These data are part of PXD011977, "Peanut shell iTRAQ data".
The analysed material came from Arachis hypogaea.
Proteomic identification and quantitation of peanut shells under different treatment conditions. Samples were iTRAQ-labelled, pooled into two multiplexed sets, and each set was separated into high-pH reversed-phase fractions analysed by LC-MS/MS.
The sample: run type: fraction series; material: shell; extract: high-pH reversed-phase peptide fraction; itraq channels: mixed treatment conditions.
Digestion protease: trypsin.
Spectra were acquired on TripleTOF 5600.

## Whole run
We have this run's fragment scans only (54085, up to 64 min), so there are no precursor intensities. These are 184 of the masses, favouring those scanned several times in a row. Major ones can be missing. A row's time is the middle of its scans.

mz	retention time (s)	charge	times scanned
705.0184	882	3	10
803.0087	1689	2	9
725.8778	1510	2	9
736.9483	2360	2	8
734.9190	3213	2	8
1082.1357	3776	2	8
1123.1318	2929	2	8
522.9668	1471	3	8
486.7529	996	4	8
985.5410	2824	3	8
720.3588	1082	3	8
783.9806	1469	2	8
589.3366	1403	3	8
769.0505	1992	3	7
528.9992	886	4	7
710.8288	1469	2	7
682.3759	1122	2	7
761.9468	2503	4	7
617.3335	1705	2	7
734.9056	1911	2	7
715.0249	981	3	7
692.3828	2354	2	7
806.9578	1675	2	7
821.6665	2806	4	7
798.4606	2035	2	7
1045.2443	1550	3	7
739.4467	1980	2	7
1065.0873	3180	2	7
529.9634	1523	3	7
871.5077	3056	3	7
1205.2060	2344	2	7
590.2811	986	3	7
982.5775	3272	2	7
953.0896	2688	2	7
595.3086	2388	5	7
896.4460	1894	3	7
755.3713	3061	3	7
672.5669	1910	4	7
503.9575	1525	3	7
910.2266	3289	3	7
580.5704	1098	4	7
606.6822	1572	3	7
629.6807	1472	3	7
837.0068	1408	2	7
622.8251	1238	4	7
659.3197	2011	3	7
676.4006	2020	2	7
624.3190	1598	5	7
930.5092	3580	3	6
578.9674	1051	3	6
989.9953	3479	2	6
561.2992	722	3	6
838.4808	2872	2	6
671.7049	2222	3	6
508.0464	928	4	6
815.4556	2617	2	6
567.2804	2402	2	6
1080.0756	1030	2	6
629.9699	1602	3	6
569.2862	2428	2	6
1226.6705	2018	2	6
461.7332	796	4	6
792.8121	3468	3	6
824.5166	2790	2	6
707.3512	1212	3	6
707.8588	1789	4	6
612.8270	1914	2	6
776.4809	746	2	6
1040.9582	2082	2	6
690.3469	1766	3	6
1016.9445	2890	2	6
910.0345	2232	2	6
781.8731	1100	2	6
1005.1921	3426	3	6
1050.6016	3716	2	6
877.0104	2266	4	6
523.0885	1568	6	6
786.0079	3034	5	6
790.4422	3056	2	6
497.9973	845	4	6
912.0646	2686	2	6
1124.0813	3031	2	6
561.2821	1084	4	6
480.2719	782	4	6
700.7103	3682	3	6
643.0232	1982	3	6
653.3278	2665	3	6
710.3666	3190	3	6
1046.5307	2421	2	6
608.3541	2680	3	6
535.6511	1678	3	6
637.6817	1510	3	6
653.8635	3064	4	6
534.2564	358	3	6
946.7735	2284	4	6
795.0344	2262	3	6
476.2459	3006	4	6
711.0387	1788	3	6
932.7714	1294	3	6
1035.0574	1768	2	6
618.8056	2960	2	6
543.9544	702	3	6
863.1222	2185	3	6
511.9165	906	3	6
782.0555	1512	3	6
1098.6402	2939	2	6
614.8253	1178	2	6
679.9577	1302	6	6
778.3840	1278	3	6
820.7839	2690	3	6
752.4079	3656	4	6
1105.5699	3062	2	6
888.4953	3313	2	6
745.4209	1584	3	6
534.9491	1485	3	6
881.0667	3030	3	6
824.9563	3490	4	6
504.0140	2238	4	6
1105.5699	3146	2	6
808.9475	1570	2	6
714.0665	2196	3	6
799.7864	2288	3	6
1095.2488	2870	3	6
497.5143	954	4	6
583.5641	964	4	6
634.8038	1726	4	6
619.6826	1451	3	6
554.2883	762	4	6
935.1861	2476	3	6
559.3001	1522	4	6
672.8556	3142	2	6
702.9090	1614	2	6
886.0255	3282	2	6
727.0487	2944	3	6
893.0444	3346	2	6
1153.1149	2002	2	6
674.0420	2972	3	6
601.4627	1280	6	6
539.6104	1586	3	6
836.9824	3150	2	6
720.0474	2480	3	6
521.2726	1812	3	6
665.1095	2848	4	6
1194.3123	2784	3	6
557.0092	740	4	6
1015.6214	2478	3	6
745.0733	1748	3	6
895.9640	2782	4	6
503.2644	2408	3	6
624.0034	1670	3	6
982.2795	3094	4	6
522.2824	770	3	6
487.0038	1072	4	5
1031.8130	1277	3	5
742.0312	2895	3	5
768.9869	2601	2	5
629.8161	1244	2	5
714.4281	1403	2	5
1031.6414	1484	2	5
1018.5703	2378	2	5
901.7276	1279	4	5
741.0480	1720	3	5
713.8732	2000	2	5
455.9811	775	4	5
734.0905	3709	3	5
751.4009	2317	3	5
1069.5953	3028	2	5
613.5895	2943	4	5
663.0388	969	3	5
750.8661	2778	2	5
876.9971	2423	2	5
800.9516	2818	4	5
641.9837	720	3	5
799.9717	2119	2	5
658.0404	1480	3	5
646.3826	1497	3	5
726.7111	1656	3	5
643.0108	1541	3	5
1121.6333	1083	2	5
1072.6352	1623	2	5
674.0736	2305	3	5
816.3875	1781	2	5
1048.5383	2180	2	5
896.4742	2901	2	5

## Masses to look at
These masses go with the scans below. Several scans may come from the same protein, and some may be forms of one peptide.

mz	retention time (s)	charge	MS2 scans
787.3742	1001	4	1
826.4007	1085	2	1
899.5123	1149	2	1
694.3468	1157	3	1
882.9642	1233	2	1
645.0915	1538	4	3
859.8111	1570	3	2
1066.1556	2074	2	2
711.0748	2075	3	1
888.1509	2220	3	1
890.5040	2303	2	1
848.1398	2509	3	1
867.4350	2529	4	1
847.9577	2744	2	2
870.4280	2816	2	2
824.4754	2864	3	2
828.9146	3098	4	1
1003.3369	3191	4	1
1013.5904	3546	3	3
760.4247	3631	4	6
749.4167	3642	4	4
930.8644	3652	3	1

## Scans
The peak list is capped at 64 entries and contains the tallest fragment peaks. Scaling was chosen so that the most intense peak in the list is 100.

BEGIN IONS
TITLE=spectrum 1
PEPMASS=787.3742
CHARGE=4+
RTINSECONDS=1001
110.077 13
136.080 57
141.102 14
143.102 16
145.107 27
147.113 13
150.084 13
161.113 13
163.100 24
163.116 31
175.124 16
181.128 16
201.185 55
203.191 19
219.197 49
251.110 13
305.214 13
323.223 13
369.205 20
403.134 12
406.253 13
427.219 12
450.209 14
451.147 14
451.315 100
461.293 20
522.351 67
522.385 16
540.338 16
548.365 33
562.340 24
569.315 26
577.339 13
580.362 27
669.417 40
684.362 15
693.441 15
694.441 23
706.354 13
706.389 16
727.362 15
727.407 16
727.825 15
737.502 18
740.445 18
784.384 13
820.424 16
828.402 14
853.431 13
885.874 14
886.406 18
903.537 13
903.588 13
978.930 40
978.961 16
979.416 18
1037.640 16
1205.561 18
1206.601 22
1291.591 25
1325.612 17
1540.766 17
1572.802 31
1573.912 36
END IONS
Plausible peptides: {"[+304.2054]-K[+304.2054]WNN[+0.9840]GEDSDDADYDGDAFAK[+304.2054]": "75%", "[+304.2054]-K[+304.2054]WN[+0.9840]NGEDSDDADYDGDAFAK[+304.2054]": "5%", "none of these": "20%"}
The peaks do not settle the modification site.
Protein: DUF21 domain-containing protein (Ahy_A07g031213, A0A445C368)
Fragment assignments, assuming the first:
451.32 → y1
522.35 → y2
669.42 → y3
740.45 → y4
737.50 → b1
1037.64 → b3
727.36 → b7++
1540.77 → b8
828.40 → b9++
978.96 → b12++

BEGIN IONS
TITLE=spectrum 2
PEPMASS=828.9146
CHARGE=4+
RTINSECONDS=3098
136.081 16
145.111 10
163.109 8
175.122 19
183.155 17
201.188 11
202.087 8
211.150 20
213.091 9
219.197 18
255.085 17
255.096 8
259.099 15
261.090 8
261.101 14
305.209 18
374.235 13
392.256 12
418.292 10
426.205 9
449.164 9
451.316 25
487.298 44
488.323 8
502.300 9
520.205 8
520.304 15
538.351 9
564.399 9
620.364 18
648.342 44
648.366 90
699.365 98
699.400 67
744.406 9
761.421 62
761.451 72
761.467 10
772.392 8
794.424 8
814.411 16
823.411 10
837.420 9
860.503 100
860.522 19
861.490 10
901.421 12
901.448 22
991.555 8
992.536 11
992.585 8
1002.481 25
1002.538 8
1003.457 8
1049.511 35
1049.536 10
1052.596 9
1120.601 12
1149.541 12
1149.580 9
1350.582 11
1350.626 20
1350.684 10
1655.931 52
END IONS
Plausible peptides: {"[+304.2054]-SQQLVMEAN[+0.9840]GFEPLISNFTSDPDVNVR": "65%", "[+304.2054]-SQQLVMEANGFEPLISNFTSDPDVNVR via the M+1 peak": "25%"}
The extra dalton could be deamidation or an isotope peak.
Protein: TOG domain-containing protein (Ahy_A02g007134, A0A445EBJ3)
Fragment assignments, assuming the first:
175.12 → y1
487.30 → y4
699.37 → y6
814.41 → y7
901.45 → y8
1002.48 → y9
1149.54 → y10
1350.63 → y12
837.42 → y15++
520.30 → b2
648.37 → b3
761.45 → b4
860.52 → b5
991.56 → b6
1120.60 → b7
502.30 → b2-H2O
744.41 → b4-NH3
620.36 → a3
449.16 → internal N[+0.9840]GFE

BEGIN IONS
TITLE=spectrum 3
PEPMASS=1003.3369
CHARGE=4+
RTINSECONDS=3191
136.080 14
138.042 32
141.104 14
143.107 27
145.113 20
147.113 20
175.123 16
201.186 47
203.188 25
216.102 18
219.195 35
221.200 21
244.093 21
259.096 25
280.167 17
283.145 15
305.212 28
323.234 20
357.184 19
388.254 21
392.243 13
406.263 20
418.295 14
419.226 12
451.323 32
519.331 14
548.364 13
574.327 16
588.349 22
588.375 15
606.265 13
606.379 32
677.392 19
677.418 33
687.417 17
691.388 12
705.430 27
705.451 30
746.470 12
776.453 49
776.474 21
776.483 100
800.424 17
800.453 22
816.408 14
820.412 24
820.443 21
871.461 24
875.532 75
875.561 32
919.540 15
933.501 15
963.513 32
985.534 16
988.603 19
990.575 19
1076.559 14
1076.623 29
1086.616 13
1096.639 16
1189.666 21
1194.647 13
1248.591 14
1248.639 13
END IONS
Plausible peptides: {"[+304.2054]-TLSVAVINESGDINTITEVVDLK[+304.2054]AELPEK[+304.2054]": "90%"}
Protein: Legume lectin domain-containing protein (Ahy_A09g041435, A0A445BCW5)
Fragment assignments:
451.32 → y1
677.42 → y3
919.54 → y5
990.58 → y6
875.53 → y10++
1096.64 → y14++
406.26 → b1
606.38 → b3
705.45 → b4
776.48 → b5
875.56 → b6
588.38 → b3-H2O
746.47 → internal LK[+304.2054]AE
305.21 → intact tag

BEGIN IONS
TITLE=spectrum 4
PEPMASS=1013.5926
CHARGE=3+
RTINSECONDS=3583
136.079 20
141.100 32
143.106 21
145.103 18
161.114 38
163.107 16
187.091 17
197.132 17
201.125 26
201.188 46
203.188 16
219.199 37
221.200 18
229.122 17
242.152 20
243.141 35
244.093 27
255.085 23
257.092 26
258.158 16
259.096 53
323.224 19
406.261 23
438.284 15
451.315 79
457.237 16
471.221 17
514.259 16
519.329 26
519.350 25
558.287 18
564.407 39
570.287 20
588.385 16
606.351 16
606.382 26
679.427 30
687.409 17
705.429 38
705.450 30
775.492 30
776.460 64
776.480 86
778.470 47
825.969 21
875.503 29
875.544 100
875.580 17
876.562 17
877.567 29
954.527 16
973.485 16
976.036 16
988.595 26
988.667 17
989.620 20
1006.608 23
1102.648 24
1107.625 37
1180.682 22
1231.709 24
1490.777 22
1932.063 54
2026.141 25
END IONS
Relative to scan 3, the neutral mass is about 971.56 Da lighter. Shared peaks include scan 3's b1, b3, b4, b5, b6 and y1.
Plausible peptides: {"[+304.2054]-TLSVAVINESGDINTITEVVDLK[+304.2054]": "99%"}
Protein: Legume lectin domain-containing protein (Ahy_A09g041435, A0A445BCW5)
Fragment assignments:
451.32 → y1
564.41 → y2
679.43 → y3
877.57 → y5
1006.61 → y6
406.26 → b1
519.35 → b2
606.38 → b3
705.45 → b4
776.48 → b5
875.54 → b6
1231.71 → b9
1490.78 → b12
1932.06 → b16
988.60 → y6-H2O

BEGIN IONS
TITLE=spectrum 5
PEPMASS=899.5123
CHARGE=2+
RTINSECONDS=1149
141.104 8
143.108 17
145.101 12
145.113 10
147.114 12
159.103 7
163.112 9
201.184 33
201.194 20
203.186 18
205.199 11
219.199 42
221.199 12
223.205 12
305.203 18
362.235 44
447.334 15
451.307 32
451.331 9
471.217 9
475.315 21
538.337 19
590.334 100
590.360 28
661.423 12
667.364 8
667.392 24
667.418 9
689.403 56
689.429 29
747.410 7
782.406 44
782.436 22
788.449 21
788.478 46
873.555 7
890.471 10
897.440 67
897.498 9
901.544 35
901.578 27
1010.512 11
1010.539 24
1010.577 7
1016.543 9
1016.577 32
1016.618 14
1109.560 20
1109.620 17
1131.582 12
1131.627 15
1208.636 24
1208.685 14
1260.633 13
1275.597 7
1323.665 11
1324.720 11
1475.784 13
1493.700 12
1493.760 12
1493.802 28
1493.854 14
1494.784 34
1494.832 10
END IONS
Plausible peptides: {"[+304.2054]-GIDVVLN[+0.9840]DESK[+304.2054]": "99%"}
Protein: Uncharacterized protein (Ahy_A07g037359, A0A445CIH8)
Fragment assignments:
667.39 → y3
782.41 → y4
897.44 → y5
1010.54 → y6
1109.62 → y7
1208.69 → y8
362.24 → b1
475.32 → b2
590.33 → b3
689.40 → b4
788.48 → b5
901.58 → b6
1016.58 → b7
1131.63 → b8

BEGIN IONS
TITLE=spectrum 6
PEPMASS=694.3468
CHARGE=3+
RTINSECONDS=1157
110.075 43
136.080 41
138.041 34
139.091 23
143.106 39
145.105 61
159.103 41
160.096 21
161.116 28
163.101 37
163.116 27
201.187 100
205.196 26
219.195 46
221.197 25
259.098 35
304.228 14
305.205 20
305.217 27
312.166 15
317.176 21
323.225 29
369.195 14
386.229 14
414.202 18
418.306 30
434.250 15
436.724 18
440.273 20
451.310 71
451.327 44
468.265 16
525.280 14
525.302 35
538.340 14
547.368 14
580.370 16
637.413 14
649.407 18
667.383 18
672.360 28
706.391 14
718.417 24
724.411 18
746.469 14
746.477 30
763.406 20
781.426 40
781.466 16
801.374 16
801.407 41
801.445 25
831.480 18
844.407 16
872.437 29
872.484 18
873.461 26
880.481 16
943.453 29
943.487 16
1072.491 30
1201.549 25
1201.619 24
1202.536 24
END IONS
Plausible peptides: {"[+304.2054]-YGFEAAEEVGGSEK[+304.2054]": "99%"}
Protein: Translation initiation factor 3 N-terminal domain-containing protein (Ahy_B09g094616, A0A444XCD0)
Fragment assignments:
451.33 → y1
580.37 → y2
667.38 → y3
724.41 → y4
781.43 → y5
525.30 → b2
672.36 → b3
801.41 → b4
872.44 → b5
943.49 → b6
1201.55 → b8
706.39 → y4-H2O
440.27 → a1

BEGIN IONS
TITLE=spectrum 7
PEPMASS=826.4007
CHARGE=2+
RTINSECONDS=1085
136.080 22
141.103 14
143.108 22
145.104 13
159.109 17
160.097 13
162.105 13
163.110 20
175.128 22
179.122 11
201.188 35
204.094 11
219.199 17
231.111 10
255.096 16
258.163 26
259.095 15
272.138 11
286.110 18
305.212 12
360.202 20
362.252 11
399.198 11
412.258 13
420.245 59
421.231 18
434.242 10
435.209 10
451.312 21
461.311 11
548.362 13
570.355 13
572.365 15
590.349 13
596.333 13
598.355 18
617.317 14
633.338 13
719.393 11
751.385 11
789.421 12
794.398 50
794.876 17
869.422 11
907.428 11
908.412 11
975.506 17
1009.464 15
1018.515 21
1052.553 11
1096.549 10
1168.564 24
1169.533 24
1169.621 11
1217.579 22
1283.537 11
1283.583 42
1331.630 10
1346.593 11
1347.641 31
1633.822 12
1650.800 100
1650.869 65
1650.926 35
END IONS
Plausible peptides: none found

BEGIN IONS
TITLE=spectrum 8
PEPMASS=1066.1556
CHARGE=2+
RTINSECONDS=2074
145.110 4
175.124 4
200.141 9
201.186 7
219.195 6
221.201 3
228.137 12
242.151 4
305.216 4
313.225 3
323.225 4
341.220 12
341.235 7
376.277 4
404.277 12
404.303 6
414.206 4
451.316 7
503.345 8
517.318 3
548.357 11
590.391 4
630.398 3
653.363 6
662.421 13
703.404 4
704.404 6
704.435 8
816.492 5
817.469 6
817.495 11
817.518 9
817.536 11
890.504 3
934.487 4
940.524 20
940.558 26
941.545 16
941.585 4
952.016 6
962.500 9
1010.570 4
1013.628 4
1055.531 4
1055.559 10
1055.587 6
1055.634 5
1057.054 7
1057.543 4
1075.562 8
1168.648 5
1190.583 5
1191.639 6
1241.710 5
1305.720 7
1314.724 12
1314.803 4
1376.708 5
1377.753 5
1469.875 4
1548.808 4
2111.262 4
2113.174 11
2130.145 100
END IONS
Plausible peptides: {"[+304.2054]-VVSNIPVDILDNPK[+304.2054]": "90%"}
Protein: SHSP domain-containing protein (Ahy_B04g070048, A0A444ZEG4)
Fragment assignments:
451.32 → y1
662.42 → y3
404.28 → b1
503.35 → b2
590.39 → b3
704.44 → b4
817.52 → b5
1013.63 → b7
1469.88 → b11
305.22 → intact tag

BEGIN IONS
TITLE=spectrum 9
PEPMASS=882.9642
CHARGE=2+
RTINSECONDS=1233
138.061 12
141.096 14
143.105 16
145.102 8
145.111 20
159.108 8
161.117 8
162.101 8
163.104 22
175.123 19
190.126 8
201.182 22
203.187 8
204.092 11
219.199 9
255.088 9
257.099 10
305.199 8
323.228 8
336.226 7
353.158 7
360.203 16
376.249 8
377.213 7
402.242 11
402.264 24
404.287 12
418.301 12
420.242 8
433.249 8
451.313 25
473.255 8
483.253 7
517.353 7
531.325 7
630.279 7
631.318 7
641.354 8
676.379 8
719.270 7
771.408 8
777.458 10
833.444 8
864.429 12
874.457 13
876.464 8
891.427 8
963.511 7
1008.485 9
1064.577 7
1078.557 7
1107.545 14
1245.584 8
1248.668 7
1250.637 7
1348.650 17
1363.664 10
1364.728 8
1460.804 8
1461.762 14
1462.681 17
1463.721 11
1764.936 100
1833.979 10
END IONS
Plausible peptides: {"[+304.2054]-LTDDDITAVNNLR via the M+1 peak": "30%", "[+304.2054]-LTDDDITAVN[+0.9840]NLR": "25%", "none of these": "45%"}
The extra dalton could be deamidation or an isotope peak.
Protein: SNARE-interacting protein KEULE (Ahy_Scaffold1g106588, A0A444WQL2), if the peptide is right
Fragment assignments, assuming the first:
402.24 → y3
1245.58 → y11
418.30 → b1
864.43 → b5
1078.56 → b7
1248.67 → b9

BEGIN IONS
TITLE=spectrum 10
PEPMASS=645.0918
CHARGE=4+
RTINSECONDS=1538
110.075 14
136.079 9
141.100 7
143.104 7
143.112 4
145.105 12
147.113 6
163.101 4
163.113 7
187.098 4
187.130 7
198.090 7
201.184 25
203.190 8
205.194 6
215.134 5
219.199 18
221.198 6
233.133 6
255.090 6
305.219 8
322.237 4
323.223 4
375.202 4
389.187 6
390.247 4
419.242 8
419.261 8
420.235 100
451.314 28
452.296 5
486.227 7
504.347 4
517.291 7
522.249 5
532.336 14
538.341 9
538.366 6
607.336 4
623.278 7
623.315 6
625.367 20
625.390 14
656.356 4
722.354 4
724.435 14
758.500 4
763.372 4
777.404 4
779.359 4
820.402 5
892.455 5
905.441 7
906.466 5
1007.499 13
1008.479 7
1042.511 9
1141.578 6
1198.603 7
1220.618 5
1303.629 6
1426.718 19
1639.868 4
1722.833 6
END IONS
Plausible peptides: {"[+304.2054]-DPPYQHVGIDVNTLVSSK[+304.2054]": "99%"}
Protein: Legume lectin domain-containing protein (Ahy_A09g041435, A0A445BCW5)
Fragment assignments:
451.31 → y1
538.34 → y2
625.39 → y3
724.44 → y4
419.26 → y5++
420.24 → b1
517.29 → b2
777.40 → b4
1042.51 → b6
1141.58 → b7
1198.60 → b8
656.36 → b9++
1426.72 → b10
1639.87 → b12
820.40 → b12++
1722.83 → b13-H2O
722.35 → internal PPYQHV

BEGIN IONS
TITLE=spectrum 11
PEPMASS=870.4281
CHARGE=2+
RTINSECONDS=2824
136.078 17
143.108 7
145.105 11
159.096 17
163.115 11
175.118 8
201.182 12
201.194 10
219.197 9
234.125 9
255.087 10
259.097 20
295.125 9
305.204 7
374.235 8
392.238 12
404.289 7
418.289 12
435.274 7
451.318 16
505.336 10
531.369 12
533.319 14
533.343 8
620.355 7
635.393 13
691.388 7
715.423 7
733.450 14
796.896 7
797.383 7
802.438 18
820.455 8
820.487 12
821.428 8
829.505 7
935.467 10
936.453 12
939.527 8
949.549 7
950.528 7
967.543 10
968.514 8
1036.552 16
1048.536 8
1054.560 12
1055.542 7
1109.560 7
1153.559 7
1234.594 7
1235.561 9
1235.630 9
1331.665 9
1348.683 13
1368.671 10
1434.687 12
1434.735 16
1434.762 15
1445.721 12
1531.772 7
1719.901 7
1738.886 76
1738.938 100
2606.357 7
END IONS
Plausible peptides: no confident match

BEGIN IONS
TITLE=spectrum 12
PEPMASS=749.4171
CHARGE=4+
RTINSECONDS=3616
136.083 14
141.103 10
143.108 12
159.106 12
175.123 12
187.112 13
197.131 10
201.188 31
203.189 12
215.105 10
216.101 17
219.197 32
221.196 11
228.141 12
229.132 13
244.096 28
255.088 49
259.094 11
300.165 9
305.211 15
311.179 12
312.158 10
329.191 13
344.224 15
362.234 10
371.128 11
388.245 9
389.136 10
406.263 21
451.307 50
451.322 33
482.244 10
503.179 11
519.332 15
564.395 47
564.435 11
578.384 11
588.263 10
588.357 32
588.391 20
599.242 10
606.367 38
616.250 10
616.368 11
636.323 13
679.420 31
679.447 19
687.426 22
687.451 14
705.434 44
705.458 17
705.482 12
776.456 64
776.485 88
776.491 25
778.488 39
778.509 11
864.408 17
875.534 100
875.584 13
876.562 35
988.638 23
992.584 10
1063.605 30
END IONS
Plausible peptides: {"[+304.2054]-TLSVAVINESGDINTIADVVDLK[+304.2054]": "99%"}
Protein: a variant or close relative of Legume lectin domain-containing protein (Ahy_A09g041435, A0A445BCW5)
Fragment assignments:
451.32 → y1
564.40 → y2
679.42 → y3
778.49 → y4
992.58 → y6
1063.61 → y7
406.26 → b1
519.33 → b2
606.37 → b3
705.43 → b4
776.49 → b5
875.53 → b6
988.64 → b7
588.36 → b3-H2O
687.43 → b4-H2O
578.38 → a3
305.21 → intact tag

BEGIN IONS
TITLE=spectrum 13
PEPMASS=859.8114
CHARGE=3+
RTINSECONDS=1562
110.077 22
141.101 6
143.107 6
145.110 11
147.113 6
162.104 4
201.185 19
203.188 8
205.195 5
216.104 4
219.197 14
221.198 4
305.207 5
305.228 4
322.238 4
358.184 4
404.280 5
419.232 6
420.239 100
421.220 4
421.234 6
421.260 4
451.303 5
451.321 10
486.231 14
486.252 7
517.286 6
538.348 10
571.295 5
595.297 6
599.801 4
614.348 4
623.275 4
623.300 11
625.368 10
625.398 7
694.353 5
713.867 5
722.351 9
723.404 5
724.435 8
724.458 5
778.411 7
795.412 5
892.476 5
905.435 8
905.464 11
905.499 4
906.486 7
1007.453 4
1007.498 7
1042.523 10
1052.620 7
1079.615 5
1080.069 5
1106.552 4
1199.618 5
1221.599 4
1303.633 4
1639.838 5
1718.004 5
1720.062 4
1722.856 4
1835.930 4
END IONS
Same neutral mass as scan 10, in a different charge state and at about the same time. The peaks in common include that scan's b1, b2, b6, b12, y1 and y2.
Plausible peptides: {"[+304.2054]-DPPYQHVGIDVNTLVSSK[+304.2054]": "99%"}
Protein: Legume lectin domain-containing protein (Ahy_A09g041435, A0A445BCW5)
Fragment assignments:
451.32 → y1
538.35 → y2
724.46 → y4
1052.62 → y7
1079.62 → y17++
420.24 → b1
517.29 → b2
614.35 → b3
905.46 → b5
1042.52 → b6
571.30 → b7++
599.80 → b8++
713.87 → b10++
1639.84 → b12
1722.86 → b13-H2O
1835.93 → b14-H2O
486.23 → internal PPYQ

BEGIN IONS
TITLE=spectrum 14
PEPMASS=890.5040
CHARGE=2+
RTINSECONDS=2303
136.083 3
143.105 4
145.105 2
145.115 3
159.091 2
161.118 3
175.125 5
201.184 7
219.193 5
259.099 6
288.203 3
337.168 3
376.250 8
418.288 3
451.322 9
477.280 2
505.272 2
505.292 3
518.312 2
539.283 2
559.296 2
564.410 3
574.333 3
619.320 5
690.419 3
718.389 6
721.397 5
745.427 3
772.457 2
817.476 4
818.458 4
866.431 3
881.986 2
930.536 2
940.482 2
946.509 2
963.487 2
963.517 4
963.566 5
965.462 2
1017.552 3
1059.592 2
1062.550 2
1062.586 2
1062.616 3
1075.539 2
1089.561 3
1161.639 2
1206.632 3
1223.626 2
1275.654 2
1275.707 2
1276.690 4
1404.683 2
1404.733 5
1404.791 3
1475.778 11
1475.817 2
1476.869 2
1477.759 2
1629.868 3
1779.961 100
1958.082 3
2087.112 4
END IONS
Plausible peptides: {"[+304.2054]-AENVVLEFGGSVVR": "90%"}
Protein: NAD-dependent epimerase/dehydratase domain-containing protein (Ahy_B04g069284, A0A444ZC61)
Fragment assignments:
574.33 → y6
721.40 → y7
963.52 → y9
1062.59 → y10
1275.71 → y12
1404.73 → y13
376.25 → b1
505.29 → b2
817.48 → b5
1059.59 → b7
946.51 → y9-NH3
881.99 → precursor-NH3++

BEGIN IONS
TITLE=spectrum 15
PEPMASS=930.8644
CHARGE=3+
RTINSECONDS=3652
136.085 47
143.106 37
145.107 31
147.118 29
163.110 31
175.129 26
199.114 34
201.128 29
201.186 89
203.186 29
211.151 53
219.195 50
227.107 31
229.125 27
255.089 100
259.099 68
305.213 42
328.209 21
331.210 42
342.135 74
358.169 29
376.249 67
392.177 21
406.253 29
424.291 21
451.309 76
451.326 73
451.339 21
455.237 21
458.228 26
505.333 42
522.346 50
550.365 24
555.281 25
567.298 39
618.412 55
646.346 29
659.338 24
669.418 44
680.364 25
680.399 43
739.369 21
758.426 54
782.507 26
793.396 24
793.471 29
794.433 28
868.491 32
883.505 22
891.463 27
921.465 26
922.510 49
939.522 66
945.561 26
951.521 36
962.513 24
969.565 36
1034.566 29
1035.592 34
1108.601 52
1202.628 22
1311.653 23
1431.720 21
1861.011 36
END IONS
Plausible peptides: {"[+304.2054]-TVIYSTPEDLVPLIYLFAK[+304.2054]": "99%"}
Protein: DNA ligase (Ahy_B03g068584, A0A445AAD1)
Fragment assignments:
451.33 → y1
522.35 → y2
669.42 → y3
782.51 → y4
945.56 → y5
406.25 → b1
505.33 → b2
618.41 → b3
868.49 → b5
969.57 → b6
305.21 → intact tag

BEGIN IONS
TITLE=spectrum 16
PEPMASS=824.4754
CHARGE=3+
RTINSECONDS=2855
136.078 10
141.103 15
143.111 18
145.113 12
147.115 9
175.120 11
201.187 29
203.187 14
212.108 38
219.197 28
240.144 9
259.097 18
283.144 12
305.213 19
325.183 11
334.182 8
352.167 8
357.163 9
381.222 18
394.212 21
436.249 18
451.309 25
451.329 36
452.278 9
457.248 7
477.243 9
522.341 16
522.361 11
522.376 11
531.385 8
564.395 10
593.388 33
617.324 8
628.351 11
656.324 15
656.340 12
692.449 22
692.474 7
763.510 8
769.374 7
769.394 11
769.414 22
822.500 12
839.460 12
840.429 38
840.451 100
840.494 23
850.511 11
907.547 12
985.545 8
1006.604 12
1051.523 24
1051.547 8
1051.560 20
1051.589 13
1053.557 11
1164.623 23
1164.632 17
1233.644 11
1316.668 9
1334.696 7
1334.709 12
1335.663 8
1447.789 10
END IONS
Plausible peptides: {"[+304.2054]-MGYIAPNLSTIVGSAVAAK[+304.2054]": "99%"}
Protein: Nop domain-containing protein (Ahy_B08g089716, A0A444XYP2)
Fragment assignments:
451.31 → y1
522.36 → y2
593.39 → y3
692.45 → y4
763.51 → y5
850.51 → y6
907.55 → y7
1006.60 → y8
436.25 → b1
656.34 → b3
769.41 → b4
840.45 → b5
1051.56 → b7
1164.63 → b8
1233.64 → b9-H2O
1334.71 → b10-H2O
1335.66 → b10-NH3
1447.79 → b11-H2O
628.35 → a3
325.18 → internal PNL
136.08 → imm(Y)
305.21 → intact tag

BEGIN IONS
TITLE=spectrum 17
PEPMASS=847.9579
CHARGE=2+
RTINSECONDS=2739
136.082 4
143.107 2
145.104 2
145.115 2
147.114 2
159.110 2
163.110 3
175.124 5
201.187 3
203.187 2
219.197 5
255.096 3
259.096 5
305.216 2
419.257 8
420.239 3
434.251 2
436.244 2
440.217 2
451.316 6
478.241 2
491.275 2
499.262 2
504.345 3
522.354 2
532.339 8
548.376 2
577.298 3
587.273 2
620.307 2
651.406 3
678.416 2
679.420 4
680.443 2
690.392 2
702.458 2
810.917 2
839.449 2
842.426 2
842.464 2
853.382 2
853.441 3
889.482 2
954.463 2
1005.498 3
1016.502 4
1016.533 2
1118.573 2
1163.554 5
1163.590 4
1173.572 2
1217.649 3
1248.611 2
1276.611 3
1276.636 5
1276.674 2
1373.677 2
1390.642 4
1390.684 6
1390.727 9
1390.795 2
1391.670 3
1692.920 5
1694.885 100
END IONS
Plausible peptides: {"[+304.2054]-NLFYYLVSSER": "99%"}
Protein: Carboxypeptidase (Ahy_A04g018024, A0A445DCQ1)
Fragment assignments:
577.30 → y5
690.39 → y6
853.44 → y7
1016.50 → y8
1163.59 → y9
1276.67 → y10
419.26 → b1
532.34 → b2
679.42 → b3
842.46 → b4
504.35 → a2
651.41 → a3
839.45 → precursor-NH3++
305.22 → intact tag

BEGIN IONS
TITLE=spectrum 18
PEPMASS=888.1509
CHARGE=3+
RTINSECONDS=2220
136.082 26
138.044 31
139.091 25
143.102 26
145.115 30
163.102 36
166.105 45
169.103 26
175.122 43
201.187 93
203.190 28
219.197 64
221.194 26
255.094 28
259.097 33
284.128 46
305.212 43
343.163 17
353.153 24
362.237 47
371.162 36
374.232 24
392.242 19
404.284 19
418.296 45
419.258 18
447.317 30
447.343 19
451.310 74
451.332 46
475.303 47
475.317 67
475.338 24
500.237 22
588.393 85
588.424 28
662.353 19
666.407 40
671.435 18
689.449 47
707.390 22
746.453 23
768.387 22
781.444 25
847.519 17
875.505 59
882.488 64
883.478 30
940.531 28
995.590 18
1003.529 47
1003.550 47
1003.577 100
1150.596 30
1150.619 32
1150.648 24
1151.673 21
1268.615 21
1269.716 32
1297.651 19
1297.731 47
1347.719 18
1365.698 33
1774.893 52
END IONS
Plausible peptides: {"[+304.2054]-GLITGEQFFPADSLTDSQK[+304.2054]": "99%"}
Protein: Calmodulin-binding protein 60 B (Ahy_B01g055097, A0A445AV84)
Fragment assignments:
451.31 → y1
666.41 → y3
781.44 → y4
882.49 → y5
1365.70 → y10
362.24 → b1
475.32 → b2
588.39 → b3
689.45 → b4
875.51 → b6
1003.58 → b7
1150.65 → b8
1297.73 → b9
1347.72 → y10-H2O
671.44 → b4-H2O
447.32 → a2
847.52 → a6
1269.72 → a9
305.21 → intact tag

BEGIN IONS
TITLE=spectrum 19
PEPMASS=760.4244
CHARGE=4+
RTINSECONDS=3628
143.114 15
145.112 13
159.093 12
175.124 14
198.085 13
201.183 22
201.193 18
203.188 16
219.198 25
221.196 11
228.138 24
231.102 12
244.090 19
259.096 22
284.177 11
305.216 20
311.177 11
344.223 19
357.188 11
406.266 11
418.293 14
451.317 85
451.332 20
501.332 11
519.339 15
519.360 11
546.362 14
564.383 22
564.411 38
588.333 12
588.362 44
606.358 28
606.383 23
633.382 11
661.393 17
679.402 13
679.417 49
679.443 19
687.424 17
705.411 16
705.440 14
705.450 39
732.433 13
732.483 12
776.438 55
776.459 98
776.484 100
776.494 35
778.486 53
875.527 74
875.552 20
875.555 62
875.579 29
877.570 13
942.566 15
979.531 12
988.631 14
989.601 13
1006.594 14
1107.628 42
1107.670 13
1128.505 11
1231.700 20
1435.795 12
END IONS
Same neutral mass as scan 4, at another charge. Recurring here: scan 4's b5, b6, b9, y1, y2, y3, y5 and y6.
Plausible peptides: {"[+304.2054]-TLSVAVINESGDINTITEVVDLK[+304.2054]": "99%"}
Protein: Legume lectin domain-containing protein (Ahy_A09g041435, A0A445BCW5)
Fragment assignments:
451.32 → y1
564.41 → y2
679.42 → y3
778.49 → y4
877.57 → y5
1006.59 → y6
1107.67 → y7
661.39 → y9++
406.27 → b1
519.34 → b2
606.38 → b3
705.44 → b4
776.48 → b5
875.55 → b6
988.63 → b7
1231.70 → b9
989.60 → y6-NH3
501.33 → b2-H2O
588.36 → b3-H2O
687.42 → b4-H2O

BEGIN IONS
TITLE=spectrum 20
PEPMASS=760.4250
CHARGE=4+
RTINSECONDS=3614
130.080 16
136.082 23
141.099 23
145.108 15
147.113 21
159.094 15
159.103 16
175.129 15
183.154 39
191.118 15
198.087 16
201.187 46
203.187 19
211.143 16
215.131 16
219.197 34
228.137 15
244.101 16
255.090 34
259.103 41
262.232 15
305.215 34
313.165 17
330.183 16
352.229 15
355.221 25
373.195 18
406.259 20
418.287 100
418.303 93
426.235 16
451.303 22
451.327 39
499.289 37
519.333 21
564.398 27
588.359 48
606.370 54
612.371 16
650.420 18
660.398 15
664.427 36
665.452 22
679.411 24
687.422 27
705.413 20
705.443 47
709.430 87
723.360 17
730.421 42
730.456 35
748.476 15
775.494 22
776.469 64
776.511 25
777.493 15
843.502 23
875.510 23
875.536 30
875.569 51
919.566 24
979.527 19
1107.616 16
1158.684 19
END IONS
Same precursor as scan 19 and at about the same time. Shared peaks include that scan's b2, b3, b4, b5, b6, y1, y2 and y3.
Plausible peptides: {"[+304.2054]-TLSVAVINESGDINTITEVVDLK[+304.2054]": "90%"}
Protein: Legume lectin domain-containing protein (Ahy_A09g041435, A0A445BCW5)
Fragment assignments:
451.33 → y1
564.40 → y2
679.41 → y3
406.26 → b1
519.33 → b2
606.37 → b3
705.44 → b4
776.47 → b5
875.54 → b6
588.36 → b3-H2O
687.42 → b4-H2O
748.48 → a5

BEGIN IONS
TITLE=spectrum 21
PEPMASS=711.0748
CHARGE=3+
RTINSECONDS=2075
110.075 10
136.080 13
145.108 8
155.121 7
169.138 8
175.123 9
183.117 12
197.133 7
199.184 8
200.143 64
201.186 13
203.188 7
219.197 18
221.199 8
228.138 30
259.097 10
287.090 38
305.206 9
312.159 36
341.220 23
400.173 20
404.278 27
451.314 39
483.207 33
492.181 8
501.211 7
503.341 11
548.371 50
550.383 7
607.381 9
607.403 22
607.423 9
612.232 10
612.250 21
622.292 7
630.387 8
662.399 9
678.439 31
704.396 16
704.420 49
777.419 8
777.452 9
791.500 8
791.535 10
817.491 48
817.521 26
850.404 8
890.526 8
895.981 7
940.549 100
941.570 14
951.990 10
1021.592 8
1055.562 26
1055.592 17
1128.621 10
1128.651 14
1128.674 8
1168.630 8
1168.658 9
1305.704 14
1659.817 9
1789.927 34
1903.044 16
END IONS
The same neutral mass as scan 8, in a different charge state and at about the same time. Recurring here: that scan's b1, b2, b4, b5 and y1.
Plausible peptides: {"[+304.2054]-VVSNIPVDILDNPK[+304.2054]": "99%"}
Protein: SHSP domain-containing protein (Ahy_B04g070048, A0A444ZEG4)
Fragment assignments:
451.31 → y1
548.37 → y2
777.45 → y4
890.53 → y5
404.28 → b1
503.34 → b2
704.42 → b4
817.52 → b5
1128.65 → b8

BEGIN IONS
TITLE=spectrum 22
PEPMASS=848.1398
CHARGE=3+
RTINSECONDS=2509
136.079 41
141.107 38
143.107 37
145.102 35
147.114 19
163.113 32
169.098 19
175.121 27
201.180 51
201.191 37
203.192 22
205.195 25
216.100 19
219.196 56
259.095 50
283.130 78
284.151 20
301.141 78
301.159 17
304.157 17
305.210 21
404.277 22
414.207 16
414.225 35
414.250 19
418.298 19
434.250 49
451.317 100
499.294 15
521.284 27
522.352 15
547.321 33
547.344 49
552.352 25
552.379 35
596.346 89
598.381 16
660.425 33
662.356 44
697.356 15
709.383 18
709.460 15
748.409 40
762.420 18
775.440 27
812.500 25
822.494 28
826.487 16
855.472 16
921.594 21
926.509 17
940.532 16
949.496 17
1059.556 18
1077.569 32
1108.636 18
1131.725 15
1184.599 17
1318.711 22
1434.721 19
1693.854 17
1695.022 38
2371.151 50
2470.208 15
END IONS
Plausible peptides: {"[+304.2054]-EIFPLEK[+304.2054]QSSTPTTLSR": "80%", "none of these": "20%"}
Fragment assignments:
175.12 → y1
775.44 → y7
949.50 → y9
1077.57 → y10
547.34 → b2
1059.56 → y10-H2O

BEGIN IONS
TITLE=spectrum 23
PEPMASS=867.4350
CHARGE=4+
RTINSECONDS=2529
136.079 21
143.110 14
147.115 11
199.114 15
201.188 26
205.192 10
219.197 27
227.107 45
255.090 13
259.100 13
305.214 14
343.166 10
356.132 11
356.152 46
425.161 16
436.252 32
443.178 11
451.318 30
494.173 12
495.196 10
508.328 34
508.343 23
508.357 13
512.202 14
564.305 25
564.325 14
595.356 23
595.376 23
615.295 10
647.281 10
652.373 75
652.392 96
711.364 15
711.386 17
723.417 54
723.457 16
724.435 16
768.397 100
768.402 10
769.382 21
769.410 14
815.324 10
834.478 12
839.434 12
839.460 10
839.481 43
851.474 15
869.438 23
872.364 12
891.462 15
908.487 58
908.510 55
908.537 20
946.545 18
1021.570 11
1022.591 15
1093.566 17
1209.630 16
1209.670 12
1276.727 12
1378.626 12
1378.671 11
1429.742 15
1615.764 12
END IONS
Plausible peptides: {"[+304.2054]-MQFGVPEESSLGDGLGEGYGMLGQAGSGK[+304.2054]": "99%"}
Protein: Nop domain-containing protein (Ahy_B08g089716, A0A444XYP2)
Fragment assignments:
451.32 → y1
508.34 → y2
595.38 → y3
652.39 → y4
723.42 → y5
851.47 → y6
908.51 → y7
1209.67 → y10
1429.74 → y12
1378.67 → y26++
436.25 → b1
564.31 → b2
711.39 → b3
768.40 → b4
1093.57 → b7
834.48 → y6-NH3
443.18 → internal PEES
305.21 → intact tag

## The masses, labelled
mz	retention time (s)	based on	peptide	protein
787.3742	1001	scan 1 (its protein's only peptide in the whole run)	[+304.2054]-K[+304.2054]WNN[+0.9840]GEDSDDADYDGDAFAK[+304.2054] (site uncertain)	DUF21 domain-containing protein (A0A445C368) (rests on one peptide)
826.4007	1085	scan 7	not assigned	-
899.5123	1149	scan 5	[+304.2054]-GIDVVLN[+0.9840]DESK[+304.2054]	Uncharacterized protein (A0A445CIH8)
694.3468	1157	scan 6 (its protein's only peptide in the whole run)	[+304.2054]-YGFEAAEEVGGSEK[+304.2054]	Translation initiation factor 3 N-terminal domain-containing protein (A0A444XCD0) (rests on one peptide)
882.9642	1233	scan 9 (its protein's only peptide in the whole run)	[+304.2054]-LTDDDITAVNNLR via the M+1 peak (only a guess)	SNARE-interacting protein KEULE (A0A444WQL2), if the peptide is right (rests on one peptide)
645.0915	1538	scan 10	[+304.2054]-DPPYQHVGIDVNTLVSSK[+304.2054]	Legume lectin domain-containing protein (A0A445BCW5)
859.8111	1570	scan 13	[+304.2054]-DPPYQHVGIDVNTLVSSK[+304.2054]	Legume lectin domain-containing protein (A0A445BCW5)
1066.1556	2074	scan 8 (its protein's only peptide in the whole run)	[+304.2054]-VVSNIPVDILDNPK[+304.2054]	SHSP domain-containing protein (A0A444ZEG4) (rests on one peptide)
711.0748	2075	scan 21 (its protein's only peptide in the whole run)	[+304.2054]-VVSNIPVDILDNPK[+304.2054]	SHSP domain-containing protein (A0A444ZEG4) (rests on one peptide)
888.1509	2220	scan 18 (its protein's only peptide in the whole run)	[+304.2054]-GLITGEQFFPADSLTDSQK[+304.2054]	Calmodulin-binding protein 60 B (A0A445AV84) (rests on one peptide)
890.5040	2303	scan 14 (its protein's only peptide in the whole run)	[+304.2054]-AENVVLEFGGSVVR	NAD-dependent epimerase/dehydratase domain-containing protein (A0A444ZC61) (rests on one peptide)
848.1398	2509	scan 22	[+304.2054]-EIFPLEK[+304.2054]QSSTPTTLSR (uncertain)	-
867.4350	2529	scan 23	[+304.2054]-MQFGVPEESSLGDGLGEGYGMLGQAGSGK[+304.2054]	Nop domain-containing protein (A0A444XYP2)
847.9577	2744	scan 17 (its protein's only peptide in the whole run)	[+304.2054]-NLFYYLVSSER	Carboxypeptidase (A0A445DCQ1) (rests on one peptide)
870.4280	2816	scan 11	not assigned	-
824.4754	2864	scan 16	[+304.2054]-MGYIAPNLSTIVGSAVAAK[+304.2054]	Nop domain-containing protein (A0A444XYP2)
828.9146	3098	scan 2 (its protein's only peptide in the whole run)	[+304.2054]-SQQLVMEAN[+0.9840]GFEPLISNFTSDPDVNVR (uncertain)	TOG domain-containing protein (A0A445EBJ3) (rests on one peptide)
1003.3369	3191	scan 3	[+304.2054]-TLSVAVINESGDINTITEVVDLK[+304.2054]AELPEK[+304.2054]	Legume lectin domain-containing protein (A0A445BCW5)
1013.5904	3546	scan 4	[+304.2054]-TLSVAVINESGDINTITEVVDLK[+304.2054]	Legume lectin domain-containing protein (A0A445BCW5)
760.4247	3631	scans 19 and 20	[+304.2054]-TLSVAVINESGDINTITEVVDLK[+304.2054]	Legume lectin domain-containing protein (A0A445BCW5)
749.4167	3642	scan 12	[+304.2054]-TLSVAVINESGDINTIADVVDLK[+304.2054]	a variant or close relative of Legume lectin domain-containing protein (A0A445BCW5)
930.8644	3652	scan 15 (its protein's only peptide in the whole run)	[+304.2054]-TVIYSTPEDLVPLIYLFAK[+304.2054]	DNA ligase (A0A445AAD1) (rests on one peptide)

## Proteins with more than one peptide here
- Scans 3, 4, 10, 12, 13, 19 and 20: 4 peptides of Legume lectin domain-containing protein (Ahy_A09g041435, A0A445BCW5) or of its close relatives.
- Scans 16 and 23: 2 peptides of Nop domain-containing protein (Ahy_B08g089716, A0A444XYP2). These scans cover residues 214-232 and 380-408 of its 634 residues.